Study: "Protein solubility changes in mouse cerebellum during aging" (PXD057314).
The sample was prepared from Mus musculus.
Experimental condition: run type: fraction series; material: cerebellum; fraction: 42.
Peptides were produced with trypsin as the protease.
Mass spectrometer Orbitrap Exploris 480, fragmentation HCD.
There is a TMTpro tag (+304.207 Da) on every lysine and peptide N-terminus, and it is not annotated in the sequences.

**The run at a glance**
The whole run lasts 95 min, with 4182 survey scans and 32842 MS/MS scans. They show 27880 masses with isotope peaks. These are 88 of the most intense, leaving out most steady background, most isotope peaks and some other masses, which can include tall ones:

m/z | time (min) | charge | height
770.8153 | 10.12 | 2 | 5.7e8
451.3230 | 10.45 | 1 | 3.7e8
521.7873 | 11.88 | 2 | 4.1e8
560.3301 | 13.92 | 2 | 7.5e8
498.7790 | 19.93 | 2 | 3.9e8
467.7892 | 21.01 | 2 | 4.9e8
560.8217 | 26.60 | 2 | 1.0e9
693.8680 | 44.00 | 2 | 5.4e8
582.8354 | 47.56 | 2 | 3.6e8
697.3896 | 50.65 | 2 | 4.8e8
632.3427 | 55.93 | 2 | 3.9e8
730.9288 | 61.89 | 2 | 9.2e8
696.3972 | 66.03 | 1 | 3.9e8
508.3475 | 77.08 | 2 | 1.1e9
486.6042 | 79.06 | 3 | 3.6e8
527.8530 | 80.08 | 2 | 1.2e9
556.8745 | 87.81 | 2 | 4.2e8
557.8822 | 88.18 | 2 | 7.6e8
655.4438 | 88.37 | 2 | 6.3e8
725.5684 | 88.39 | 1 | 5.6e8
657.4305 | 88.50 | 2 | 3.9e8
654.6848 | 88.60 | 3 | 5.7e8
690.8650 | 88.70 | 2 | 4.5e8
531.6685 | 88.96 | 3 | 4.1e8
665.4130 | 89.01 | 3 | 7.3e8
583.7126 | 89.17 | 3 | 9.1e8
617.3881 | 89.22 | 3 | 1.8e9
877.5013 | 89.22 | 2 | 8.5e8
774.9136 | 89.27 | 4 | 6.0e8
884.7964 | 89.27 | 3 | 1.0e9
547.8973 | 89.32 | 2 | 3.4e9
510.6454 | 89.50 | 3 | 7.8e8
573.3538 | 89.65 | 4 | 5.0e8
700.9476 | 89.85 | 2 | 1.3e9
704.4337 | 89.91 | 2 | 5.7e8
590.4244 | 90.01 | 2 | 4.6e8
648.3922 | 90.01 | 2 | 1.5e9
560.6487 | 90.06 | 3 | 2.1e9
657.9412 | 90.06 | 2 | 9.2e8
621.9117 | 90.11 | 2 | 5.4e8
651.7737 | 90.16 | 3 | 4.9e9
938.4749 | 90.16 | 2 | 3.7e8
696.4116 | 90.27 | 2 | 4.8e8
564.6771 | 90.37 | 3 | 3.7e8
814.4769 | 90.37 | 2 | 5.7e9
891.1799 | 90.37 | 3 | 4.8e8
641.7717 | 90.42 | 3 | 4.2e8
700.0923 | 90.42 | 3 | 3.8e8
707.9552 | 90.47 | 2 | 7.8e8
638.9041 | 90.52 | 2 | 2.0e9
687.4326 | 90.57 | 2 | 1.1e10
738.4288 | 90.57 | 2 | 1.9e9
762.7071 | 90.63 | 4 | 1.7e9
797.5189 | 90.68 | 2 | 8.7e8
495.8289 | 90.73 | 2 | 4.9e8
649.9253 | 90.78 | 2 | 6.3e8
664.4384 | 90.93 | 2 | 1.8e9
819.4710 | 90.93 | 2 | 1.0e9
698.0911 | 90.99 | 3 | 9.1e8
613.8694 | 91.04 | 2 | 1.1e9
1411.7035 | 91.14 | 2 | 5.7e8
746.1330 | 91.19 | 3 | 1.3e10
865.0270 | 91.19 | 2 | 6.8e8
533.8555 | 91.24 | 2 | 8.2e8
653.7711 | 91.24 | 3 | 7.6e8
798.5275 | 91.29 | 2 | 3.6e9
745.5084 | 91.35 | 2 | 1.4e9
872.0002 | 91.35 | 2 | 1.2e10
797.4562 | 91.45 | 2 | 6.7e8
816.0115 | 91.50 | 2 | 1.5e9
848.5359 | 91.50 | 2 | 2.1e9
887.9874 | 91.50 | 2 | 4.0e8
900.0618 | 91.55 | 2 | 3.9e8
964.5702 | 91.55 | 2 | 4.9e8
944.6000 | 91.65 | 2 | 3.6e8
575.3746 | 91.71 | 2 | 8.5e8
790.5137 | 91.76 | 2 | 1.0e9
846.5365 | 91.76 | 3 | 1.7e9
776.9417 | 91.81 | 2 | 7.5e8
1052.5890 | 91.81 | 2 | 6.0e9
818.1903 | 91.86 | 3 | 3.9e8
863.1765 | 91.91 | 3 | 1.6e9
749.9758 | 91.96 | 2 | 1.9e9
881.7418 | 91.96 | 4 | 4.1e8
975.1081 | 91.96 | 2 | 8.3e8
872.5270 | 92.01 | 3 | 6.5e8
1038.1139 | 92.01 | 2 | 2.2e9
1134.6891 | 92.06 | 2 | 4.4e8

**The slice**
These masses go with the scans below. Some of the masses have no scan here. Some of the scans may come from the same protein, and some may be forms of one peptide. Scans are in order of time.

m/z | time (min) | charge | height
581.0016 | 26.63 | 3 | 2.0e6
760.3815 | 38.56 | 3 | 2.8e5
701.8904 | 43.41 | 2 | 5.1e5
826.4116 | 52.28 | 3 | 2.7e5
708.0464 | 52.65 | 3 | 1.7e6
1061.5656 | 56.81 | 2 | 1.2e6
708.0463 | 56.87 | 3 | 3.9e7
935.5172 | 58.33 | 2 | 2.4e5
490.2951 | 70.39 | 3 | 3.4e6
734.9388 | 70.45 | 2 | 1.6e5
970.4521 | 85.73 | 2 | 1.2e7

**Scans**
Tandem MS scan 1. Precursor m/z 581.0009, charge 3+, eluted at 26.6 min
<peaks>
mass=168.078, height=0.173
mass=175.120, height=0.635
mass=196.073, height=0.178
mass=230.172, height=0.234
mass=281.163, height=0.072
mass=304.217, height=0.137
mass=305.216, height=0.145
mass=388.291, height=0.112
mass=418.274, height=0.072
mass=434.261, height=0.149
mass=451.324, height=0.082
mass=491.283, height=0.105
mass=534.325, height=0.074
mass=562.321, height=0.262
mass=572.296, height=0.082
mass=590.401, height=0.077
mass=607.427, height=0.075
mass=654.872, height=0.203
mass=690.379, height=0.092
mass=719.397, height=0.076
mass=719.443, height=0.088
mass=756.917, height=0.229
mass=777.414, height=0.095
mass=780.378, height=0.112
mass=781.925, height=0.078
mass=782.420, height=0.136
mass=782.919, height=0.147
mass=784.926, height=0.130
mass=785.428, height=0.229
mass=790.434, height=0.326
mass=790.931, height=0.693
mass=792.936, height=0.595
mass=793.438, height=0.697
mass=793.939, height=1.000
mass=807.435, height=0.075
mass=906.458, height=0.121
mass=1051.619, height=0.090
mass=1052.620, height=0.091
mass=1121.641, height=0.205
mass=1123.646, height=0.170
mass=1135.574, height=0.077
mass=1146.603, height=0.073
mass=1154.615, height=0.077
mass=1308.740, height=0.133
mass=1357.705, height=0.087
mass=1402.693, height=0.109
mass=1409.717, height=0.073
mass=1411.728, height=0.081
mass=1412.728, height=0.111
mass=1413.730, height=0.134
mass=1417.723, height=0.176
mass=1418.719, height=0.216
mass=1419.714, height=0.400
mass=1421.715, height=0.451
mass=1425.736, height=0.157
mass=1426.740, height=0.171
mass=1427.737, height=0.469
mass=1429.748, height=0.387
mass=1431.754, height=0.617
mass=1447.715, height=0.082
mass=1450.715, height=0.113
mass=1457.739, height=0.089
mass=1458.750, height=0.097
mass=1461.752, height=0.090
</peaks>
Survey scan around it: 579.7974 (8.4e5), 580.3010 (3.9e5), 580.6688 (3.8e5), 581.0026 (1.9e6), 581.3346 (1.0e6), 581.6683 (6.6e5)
Likeliest peptide: EGAQSEVEKR
Estimated probability: 99%
Protein: ATPase family gene 2 protein homolog A (Afg2a, Q3UMC0)
Fragment assignments:
175.120	y1
607.427	y2
304.217	y2(2+)
418.274	y4(2+)
1051.619	y6
434.261	b1
491.283	b2
562.321	b3
690.379	b4
777.414	b5
906.458	b6
590.401	y2-NH3
719.443	y3-NH3
534.325	a3
305.216	tag ion
1052.620	y6 isotope

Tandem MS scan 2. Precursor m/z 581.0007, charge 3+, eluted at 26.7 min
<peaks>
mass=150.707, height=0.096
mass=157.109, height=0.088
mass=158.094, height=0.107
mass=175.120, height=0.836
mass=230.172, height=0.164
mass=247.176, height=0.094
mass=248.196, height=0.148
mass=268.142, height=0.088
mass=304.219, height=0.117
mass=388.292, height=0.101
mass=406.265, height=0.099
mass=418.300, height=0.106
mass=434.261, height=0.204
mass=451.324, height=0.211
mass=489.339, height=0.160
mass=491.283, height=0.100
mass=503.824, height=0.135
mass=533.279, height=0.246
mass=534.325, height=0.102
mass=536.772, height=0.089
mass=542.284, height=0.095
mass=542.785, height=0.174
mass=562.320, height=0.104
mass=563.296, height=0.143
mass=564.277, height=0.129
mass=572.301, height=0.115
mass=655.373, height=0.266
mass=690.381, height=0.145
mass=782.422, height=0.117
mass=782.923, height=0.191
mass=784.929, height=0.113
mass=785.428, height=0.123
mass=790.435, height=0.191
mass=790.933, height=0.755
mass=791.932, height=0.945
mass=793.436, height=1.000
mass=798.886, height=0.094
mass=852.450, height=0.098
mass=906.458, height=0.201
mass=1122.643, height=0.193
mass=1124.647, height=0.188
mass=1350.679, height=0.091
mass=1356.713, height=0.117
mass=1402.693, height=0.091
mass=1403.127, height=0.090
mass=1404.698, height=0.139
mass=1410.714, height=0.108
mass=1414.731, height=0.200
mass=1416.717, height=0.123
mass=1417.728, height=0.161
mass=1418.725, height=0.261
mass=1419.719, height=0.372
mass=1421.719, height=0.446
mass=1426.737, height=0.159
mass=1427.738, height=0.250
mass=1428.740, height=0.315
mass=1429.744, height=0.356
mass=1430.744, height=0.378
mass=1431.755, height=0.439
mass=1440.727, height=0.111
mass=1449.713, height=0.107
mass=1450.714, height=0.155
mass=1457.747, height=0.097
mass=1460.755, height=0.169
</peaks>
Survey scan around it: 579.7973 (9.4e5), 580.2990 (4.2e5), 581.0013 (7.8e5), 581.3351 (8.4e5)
Same precursor as scan 1 and at about the same time. Shared peaks include scan 1's b1, b2, b3, b4, b6, y1 and y2(2+).
Likeliest peptide: EGAQSEVEKR
Estimated probability: 99%
Protein: ATPase family gene 2 protein homolog A (Afg2a, Q3UMC0)
Fragment assignments:
175.120	y1
304.219	y2(2+)
434.261	b1
491.283	b2
562.320	b3
690.381	b4
906.458	b6
157.109	y1-H2O
158.094	y1-NH3
406.265	a1
534.325	a3

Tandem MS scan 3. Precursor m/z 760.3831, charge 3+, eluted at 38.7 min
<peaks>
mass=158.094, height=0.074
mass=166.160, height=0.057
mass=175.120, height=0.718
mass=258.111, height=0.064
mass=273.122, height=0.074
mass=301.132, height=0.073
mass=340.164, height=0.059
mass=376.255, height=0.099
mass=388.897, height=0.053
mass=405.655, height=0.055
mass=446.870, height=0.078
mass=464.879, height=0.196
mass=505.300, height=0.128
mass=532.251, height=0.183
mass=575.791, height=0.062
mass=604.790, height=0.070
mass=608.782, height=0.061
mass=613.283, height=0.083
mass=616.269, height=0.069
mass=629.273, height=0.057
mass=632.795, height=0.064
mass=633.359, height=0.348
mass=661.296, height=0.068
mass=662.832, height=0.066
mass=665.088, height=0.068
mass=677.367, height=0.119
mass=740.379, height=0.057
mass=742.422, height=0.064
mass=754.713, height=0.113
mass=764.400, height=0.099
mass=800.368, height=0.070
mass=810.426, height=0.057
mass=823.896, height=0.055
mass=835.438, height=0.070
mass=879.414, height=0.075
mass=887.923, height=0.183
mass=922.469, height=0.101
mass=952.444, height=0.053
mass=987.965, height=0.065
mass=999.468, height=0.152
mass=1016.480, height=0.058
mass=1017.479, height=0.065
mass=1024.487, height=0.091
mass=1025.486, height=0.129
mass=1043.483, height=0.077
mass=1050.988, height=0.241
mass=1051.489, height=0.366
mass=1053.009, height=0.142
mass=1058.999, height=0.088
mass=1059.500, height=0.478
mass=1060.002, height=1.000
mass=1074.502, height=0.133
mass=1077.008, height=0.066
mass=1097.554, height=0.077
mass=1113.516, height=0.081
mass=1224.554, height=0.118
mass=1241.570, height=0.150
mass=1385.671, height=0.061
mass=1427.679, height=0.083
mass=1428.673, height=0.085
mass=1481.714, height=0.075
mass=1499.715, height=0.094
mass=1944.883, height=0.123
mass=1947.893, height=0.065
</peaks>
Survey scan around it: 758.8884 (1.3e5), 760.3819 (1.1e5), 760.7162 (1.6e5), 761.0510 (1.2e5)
Likeliest peptide: AEQMASVQNAQRENAGDR
Estimated probability: 99%
Protein: Tight junction protein 2 (Tjp2, Q9Z0U1)
Fragment assignments:
175.120	y1
532.251	y5
661.296	y6
823.896	y15(2+)
887.923	y16(2+)
952.444	y17(2+)
376.255	b1
505.300	b2
633.359	b3
764.400	b4
835.438	b5
922.469	b6
1053.009	b17(2+)
158.094	y1-NH3
273.122	y2-NH3
800.368	y7-NH3
999.468	y9-NH3
1113.516	y10-NH3
1241.570	y11-NH3
1427.679	y13-NH3
879.414	y16-NH3(2+)
754.713	precursor-NH3(3+)
1428.673	y13-NH3 isotope

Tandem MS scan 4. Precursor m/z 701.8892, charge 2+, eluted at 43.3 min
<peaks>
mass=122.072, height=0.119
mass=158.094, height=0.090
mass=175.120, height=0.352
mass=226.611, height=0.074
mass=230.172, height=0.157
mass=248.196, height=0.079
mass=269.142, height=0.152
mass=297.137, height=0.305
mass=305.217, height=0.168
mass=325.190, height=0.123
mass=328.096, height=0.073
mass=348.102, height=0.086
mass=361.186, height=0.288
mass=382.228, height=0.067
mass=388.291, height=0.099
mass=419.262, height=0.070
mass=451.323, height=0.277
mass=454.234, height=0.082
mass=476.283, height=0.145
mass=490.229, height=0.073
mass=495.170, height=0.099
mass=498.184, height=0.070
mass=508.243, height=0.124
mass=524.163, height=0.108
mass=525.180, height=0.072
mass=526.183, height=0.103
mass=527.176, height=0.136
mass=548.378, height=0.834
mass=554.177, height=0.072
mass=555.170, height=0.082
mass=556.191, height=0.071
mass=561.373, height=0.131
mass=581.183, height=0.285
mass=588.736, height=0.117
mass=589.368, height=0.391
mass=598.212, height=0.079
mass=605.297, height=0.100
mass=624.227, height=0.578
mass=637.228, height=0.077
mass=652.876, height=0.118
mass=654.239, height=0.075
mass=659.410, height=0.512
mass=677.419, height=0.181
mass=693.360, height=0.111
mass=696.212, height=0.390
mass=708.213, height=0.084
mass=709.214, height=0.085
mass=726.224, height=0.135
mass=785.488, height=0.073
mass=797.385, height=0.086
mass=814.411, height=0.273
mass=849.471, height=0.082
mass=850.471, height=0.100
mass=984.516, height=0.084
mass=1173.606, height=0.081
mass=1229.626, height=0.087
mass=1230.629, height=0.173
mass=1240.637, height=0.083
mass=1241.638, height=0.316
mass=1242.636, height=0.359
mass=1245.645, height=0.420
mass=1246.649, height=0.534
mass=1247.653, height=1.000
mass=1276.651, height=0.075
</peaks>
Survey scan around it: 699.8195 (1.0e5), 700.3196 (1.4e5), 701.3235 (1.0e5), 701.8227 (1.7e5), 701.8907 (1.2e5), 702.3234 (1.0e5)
Likeliest peptide: NGLPVQEGER
Estimated probability: 99%
Protein: Myosin-binding protein C, slow-type (Mybpc1, A0A571BEN1)
Fragment assignments:
175.120	y1
361.186	y3
490.229	y4
814.411	y7
984.516	y9
419.262	b1
476.283	b2
589.368	b3
785.488	b5
158.094	y1-NH3
797.385	y7-NH3
561.373	a3
305.217	tag ion

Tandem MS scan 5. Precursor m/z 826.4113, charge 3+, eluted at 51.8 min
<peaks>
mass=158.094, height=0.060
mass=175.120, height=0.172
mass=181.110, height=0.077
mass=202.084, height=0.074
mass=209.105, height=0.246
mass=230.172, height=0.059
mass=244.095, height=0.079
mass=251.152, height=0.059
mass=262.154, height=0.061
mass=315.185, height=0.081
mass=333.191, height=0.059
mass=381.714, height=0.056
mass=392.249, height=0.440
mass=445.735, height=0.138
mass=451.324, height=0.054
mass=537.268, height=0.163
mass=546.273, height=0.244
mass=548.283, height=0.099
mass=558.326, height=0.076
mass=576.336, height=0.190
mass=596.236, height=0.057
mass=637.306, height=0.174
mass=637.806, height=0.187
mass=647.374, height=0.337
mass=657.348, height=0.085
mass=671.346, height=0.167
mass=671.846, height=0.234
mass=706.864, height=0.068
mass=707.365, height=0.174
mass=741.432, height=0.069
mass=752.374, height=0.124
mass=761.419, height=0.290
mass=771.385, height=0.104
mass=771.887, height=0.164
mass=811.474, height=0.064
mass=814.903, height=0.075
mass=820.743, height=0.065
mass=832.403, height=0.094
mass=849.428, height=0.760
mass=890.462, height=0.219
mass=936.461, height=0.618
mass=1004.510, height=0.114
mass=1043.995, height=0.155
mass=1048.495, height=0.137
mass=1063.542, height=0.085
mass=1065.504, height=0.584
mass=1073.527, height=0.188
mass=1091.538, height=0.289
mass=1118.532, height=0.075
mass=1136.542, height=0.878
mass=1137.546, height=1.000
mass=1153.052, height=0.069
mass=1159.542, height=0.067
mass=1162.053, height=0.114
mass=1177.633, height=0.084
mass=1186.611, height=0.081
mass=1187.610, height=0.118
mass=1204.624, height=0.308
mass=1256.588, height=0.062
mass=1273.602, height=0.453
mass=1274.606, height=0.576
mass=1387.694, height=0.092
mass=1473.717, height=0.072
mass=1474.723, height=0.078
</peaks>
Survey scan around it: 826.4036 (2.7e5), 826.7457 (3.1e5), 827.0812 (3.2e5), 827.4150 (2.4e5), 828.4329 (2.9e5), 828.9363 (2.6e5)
Likeliest peptide: SPSANENSLHAESPGFSQASR
Estimated probability: 99%
Protein: F-BAR and double SH3 domains protein 2 (Fchsd2, Q3USJ8)
Fragment assignments:
175.120	y1
262.154	y2
333.191	y3
548.283	y5
752.374	y7
849.428	y8
936.461	y9
1065.504	y10
1136.542	y11
1273.602	y12
637.306	y12(2+)
1473.717	y14
392.249	b1
576.336	b3
647.374	b4
761.419	b5
890.462	b6
1004.510	b7
1091.538	b8
1204.624	b9
671.346	b10(2+)
706.864	b11(2+)
771.385	b12(2+)
814.903	b13(2+)
158.094	y1-NH3
832.403	y8-NH3
1118.532	y11-H2O
558.326	b3-H2O
1073.527	b8-H2O
1186.611	b9-H2O
1063.542	a8
820.743	precursor-NH3(3+)
181.110	int. HA-CO
202.084	int. NS
209.105	int. HA
244.095	int. NE
251.152	int. LH
637.806	y12(2+) isotope
671.846	b10(2+) isotope
771.887	b12(2+) isotope
1137.546	y11 isotope
1187.610	b9-H2O isotope
1274.606	y12 isotope
1474.723	y14 isotope

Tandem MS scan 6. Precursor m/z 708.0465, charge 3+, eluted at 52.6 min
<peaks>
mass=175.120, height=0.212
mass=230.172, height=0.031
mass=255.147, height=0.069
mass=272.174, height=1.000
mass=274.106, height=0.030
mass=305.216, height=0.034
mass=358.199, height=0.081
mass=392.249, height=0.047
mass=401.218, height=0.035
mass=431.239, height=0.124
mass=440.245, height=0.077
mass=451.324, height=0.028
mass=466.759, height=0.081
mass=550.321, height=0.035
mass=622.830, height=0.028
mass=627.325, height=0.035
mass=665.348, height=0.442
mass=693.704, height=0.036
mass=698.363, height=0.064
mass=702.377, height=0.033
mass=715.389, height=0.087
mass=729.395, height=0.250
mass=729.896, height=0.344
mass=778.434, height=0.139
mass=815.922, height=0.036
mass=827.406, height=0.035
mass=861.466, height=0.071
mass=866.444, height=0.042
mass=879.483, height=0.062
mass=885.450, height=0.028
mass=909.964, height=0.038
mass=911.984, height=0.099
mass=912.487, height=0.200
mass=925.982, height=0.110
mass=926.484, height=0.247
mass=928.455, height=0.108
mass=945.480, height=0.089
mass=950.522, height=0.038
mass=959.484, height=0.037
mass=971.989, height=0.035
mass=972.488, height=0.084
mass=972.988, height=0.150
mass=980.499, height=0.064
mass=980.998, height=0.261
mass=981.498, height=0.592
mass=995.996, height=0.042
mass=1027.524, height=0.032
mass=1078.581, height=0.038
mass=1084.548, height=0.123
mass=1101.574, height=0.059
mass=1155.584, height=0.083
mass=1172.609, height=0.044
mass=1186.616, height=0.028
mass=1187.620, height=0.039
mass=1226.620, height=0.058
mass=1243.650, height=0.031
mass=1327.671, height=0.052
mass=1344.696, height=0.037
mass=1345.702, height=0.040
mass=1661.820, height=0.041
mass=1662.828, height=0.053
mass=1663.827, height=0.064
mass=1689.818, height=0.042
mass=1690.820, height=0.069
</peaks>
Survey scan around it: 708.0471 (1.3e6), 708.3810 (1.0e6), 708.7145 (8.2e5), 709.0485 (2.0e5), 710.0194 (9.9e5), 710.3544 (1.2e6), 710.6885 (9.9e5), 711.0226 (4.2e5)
Likeliest peptide: STGDITAAGVTEASREPR
Estimated probability: 99%
Protein: Tight junction protein 2 (Tjp2, Q9Z0U1)
Fragment assignments:
175.120	y1
272.174	y2
401.218	y3
715.389	y6
358.199	y6(2+)
945.480	y8
1101.574	y10
1172.609	y11
1243.650	y12
1344.696	y13
729.395	y14(2+)
392.249	b1
550.321	b3
665.348	b4
778.434	b5
879.483	b6
950.522	b7
1078.581	b9
861.466	b15(2+)
925.982	b16(2+)
255.147	y2-NH3
627.325	y5-NH3
698.363	y6-NH3
827.406	y7-NH3
928.455	y8-NH3
1027.524	y9-NH3
1084.548	y10-NH3
1155.584	y11-NH3
1226.620	y12-NH3
1327.671	y13-NH3
702.377	precursor-NH3(3+)
274.106	int. TGD
305.216	tag ion
729.896	y14(2+) isotope
1345.702	y13 isotope

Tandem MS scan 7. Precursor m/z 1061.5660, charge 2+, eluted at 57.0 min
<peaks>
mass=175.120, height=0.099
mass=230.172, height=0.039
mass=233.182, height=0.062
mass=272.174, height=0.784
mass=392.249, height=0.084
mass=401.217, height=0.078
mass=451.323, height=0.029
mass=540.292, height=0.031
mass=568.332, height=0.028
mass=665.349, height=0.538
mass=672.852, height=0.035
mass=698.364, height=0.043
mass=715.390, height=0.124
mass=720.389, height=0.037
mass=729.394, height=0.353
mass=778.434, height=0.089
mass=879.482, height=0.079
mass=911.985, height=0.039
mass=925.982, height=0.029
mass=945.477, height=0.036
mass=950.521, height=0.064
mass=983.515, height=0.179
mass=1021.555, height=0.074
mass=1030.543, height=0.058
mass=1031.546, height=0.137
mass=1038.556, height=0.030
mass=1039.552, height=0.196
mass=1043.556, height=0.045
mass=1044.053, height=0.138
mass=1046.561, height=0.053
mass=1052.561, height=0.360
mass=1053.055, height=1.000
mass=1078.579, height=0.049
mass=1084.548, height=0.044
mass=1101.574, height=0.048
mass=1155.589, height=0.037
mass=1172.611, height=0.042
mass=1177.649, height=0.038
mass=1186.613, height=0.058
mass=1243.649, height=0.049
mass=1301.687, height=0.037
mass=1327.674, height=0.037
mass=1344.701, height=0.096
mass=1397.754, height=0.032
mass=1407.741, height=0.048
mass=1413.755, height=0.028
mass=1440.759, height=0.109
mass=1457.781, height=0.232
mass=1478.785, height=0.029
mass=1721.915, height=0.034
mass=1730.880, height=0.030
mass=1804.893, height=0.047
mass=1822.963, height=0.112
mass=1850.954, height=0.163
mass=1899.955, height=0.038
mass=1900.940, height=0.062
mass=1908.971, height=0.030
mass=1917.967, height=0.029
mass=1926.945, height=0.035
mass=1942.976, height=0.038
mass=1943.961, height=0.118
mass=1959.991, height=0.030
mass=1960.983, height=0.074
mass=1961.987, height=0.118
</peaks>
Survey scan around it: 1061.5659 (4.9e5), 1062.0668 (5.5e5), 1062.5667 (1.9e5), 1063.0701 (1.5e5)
The same neutral mass as scan 6, in a different charge state, but 4 min later. Shared peaks include scan 6's y3, y6, y8, y10, y11, y12, y13 and y14(2+).
Likeliest peptide: STGDITAAGVTEASREPR
Estimated probability: 99%
Protein: Tight junction protein 2 (Tjp2, Q9Z0U1)
Fragment assignments:
175.120	y1
272.174	y2
401.217	y3
715.390	y6
945.477	y8
1101.574	y10
1172.611	y11
1243.649	y12
1344.701	y13
672.852	y13(2+)
1457.781	y14
729.394	y14(2+)
1730.880	y17
392.249	b1
665.349	b4
778.434	b5
879.482	b6
950.521	b7
1021.555	b8
1078.579	b9
1177.649	b10
1407.741	b12
1478.785	b13
1721.915	b15
1850.954	b16
925.982	b16(2+)
540.292	y4-NH3
698.364	y6-NH3
1084.548	y10-NH3
1155.589	y11-NH3
1327.674	y13-NH3
1440.759	y14-NH3
720.389	y14-H2O(2+)
1822.963	a16
1052.561	precursor-H2O(2+)
1053.055	precursor-NH3(2+)

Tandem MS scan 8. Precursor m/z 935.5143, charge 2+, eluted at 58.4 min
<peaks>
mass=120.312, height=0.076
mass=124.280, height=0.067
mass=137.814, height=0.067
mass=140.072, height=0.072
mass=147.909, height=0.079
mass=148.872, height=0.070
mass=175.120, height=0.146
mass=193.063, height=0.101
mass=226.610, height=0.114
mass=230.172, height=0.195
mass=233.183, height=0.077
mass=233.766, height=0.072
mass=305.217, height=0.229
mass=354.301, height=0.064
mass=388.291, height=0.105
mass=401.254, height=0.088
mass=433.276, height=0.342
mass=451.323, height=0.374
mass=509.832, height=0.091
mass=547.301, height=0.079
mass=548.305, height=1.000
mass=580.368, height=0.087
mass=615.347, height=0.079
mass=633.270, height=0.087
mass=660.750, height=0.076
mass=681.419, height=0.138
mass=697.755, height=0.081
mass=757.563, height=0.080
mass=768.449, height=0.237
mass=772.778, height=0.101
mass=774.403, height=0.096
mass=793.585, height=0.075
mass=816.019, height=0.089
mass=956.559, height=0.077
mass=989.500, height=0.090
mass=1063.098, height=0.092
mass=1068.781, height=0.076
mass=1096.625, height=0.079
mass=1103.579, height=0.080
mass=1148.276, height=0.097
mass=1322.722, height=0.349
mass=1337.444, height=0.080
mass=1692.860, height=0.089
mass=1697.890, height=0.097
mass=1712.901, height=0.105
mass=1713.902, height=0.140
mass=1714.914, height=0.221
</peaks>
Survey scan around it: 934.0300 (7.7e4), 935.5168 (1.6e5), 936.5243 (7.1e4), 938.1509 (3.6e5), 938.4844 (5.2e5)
Likeliest peptide: QDPETNLSTEK
Estimated probability: 99%
Protein: Kinesin-like protein KIF1B (Kif1b, Q60575)
Fragment assignments:
451.323	y1
580.368	y2
681.419	y3
768.449	y4
1096.625	y7
1322.722	y9
433.276	b1
548.305	b2
774.403	b4
989.500	b6
305.217	tag ion

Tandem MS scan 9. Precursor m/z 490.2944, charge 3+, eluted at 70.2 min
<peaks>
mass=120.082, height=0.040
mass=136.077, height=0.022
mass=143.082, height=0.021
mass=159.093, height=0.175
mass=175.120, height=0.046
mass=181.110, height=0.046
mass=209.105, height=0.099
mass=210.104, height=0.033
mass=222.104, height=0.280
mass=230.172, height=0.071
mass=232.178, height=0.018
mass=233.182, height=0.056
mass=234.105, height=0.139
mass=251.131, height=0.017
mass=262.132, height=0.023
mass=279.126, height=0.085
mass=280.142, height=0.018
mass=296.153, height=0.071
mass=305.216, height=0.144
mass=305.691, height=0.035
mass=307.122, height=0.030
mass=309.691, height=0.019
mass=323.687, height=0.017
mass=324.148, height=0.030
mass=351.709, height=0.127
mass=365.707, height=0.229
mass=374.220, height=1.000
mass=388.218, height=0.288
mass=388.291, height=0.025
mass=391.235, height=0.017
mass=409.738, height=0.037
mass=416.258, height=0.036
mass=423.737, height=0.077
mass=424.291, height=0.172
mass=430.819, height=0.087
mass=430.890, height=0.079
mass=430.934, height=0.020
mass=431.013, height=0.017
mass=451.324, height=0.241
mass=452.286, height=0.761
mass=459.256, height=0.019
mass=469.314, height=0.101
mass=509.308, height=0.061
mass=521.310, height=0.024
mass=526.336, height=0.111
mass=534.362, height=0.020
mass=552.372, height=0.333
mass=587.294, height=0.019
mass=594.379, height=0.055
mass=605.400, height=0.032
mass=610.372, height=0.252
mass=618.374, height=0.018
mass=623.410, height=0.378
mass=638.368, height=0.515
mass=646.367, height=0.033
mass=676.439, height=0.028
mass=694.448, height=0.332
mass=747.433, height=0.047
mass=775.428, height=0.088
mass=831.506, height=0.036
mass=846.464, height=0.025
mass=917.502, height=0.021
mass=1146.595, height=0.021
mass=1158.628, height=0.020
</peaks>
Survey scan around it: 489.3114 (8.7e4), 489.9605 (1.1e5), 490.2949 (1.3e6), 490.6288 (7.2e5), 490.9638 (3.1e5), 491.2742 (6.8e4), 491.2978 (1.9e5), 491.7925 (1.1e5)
Likeliest peptide: FWHAATK
Estimated probability: 99%
Protein: Protein RER1 (Rer1, Q9CQU3)
Fragment assignments:
451.324	y1
552.372	y2
623.410	y3
694.448	y4
831.506	y5
416.258	y5(2+)
452.286	b1
638.368	b2
775.428	b3
388.218	b3(2+)
846.464	b4
423.737	b4(2+)
917.502	b5
459.256	b5(2+)
534.362	y2-H2O
605.400	y3-H2O
676.439	y4-H2O
424.291	a1
610.372	a2
747.433	a3
143.082	int. AA
181.110	int. HA-CO
209.105	int. HA
280.142	int. HAA
296.153	int. WH-CO
324.148	int. WH
120.082	immonium F
159.093	immonium W
305.216	tag ion

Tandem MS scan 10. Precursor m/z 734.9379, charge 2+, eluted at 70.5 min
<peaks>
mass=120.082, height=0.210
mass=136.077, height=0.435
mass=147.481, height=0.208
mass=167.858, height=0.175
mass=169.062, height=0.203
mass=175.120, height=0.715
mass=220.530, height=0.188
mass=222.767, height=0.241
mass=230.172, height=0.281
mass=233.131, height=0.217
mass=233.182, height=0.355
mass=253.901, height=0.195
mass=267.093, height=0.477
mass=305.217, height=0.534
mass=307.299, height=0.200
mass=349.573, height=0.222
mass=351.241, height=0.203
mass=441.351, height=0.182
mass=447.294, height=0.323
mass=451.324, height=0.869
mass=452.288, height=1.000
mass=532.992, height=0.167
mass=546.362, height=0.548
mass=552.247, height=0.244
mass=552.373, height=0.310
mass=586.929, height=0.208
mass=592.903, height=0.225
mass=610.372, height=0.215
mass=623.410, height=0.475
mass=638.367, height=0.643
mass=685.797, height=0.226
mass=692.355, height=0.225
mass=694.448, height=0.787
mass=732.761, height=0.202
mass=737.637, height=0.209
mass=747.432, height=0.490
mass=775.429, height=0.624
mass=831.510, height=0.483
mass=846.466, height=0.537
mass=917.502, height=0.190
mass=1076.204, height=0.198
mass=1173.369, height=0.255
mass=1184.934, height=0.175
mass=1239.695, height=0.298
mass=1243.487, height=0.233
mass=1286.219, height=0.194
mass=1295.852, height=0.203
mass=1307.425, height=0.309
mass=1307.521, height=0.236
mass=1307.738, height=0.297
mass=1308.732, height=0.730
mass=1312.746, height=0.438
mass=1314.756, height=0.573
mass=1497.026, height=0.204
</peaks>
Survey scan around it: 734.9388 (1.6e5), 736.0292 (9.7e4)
Same neutral mass as scan 9, at another charge and at about the same time. Shared peaks include that scan's b3, b4, b5, y1, y2, y3, y4 and y5.
Likeliest peptide: FWHAATK
Estimated probability: 99%
Protein: Protein RER1 (Rer1, Q9CQU3)
Fragment assignments:
451.324	y1
552.373	y2
623.410	y3
694.448	y4
831.510	y5
452.288	b1
638.367	b2
775.429	b3
846.466	b4
917.502	b5
610.372	a2
747.432	a3
120.082	immonium F
305.217	tag ion

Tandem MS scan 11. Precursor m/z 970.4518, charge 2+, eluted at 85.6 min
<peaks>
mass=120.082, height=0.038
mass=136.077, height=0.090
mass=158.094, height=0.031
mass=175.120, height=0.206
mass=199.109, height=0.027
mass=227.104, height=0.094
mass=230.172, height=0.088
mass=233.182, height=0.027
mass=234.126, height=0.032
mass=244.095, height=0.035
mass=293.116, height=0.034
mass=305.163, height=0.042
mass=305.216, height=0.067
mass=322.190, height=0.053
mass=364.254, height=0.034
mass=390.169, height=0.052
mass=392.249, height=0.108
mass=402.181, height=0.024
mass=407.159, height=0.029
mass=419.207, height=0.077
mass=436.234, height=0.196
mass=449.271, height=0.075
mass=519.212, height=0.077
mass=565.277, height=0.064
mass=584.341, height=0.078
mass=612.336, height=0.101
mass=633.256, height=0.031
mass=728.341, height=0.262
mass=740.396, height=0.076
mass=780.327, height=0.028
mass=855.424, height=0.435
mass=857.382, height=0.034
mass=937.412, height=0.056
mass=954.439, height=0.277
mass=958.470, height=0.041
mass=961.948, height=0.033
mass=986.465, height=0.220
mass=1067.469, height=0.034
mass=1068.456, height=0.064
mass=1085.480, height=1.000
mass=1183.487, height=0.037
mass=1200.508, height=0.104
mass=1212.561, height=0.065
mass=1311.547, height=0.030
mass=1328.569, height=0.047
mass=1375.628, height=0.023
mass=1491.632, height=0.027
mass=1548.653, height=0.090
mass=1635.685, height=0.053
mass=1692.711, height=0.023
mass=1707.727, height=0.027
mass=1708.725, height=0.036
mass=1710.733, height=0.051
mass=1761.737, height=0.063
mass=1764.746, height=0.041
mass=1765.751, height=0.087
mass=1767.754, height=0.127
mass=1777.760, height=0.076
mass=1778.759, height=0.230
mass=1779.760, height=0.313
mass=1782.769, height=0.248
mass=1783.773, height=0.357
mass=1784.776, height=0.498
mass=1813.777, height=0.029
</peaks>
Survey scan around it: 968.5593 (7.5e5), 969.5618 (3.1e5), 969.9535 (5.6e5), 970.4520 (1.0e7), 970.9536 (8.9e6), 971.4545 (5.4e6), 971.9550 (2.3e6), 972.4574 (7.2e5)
Likeliest peptide: SGYQDMPEYENFR
Estimated probability: 99%
Protein: Protein transport protein Sec23A (Sec23a, Q01405)
Fragment assignments:
175.120	y1
322.190	y2
436.234	y3
565.277	y4
728.341	y5
857.382	y6
954.439	y7
1085.480	y8
1200.508	y9
1328.569	y10
1491.632	y11
1548.653	y12
392.249	b1
449.271	b2
612.336	b3
740.396	b4
855.424	b5
986.465	b6
1212.561	b8
1375.628	b9
158.094	y1-NH3
305.163	y2-NH3
419.207	y3-NH3
937.412	y7-NH3
1067.469	y8-H2O
1068.456	y8-NH3
1183.487	y9-NH3
1311.547	y10-NH3
364.254	a1
584.341	a3
958.470	a6
961.948	precursor-NH3(2+)
199.109	int. PE-CO
227.104	int. PE
244.095	int. QD
293.116	int. EY
390.169	int. PEY
407.159	int. YQD
519.212	int. PEYE
633.256	int. PEYEN
780.327	int. PEYENF
120.082	immonium F
136.077	immonium Y
305.216	tag ion

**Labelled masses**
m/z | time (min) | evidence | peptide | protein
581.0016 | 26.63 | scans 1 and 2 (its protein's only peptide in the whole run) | EGAQSEVEKR | Afg2a (rests on one peptide)
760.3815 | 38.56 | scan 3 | AEQMASVQNAQRENAGDR | Tjp2
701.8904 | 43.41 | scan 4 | NGLPVQEGER | Mybpc1
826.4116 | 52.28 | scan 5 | SPSANENSLHAESPGFSQASR | Fchsd2
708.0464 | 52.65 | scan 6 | STGDITAAGVTEASREPR | Tjp2
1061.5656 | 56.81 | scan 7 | STGDITAAGVTEASREPR | Tjp2
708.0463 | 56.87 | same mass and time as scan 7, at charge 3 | STGDITAAGVTEASREPR | Tjp2
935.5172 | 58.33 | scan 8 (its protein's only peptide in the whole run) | QDPETNLSTEK | Kif1b (rests on one peptide)
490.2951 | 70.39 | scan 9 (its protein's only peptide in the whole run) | FWHAATK | Rer1 (rests on one peptide)
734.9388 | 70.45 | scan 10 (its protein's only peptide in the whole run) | FWHAATK | Rer1 (rests on one peptide)
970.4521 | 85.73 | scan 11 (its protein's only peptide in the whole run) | SGYQDMPEYENFR | Sec23a (rests on one peptide)

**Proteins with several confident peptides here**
- Scans 3, 6 and 7: 2 peptides of Tight junction protein 2 (Tjp2, Q9Z0U1). These scans cover residues 441-458 and 645-662 of its 1167 residues.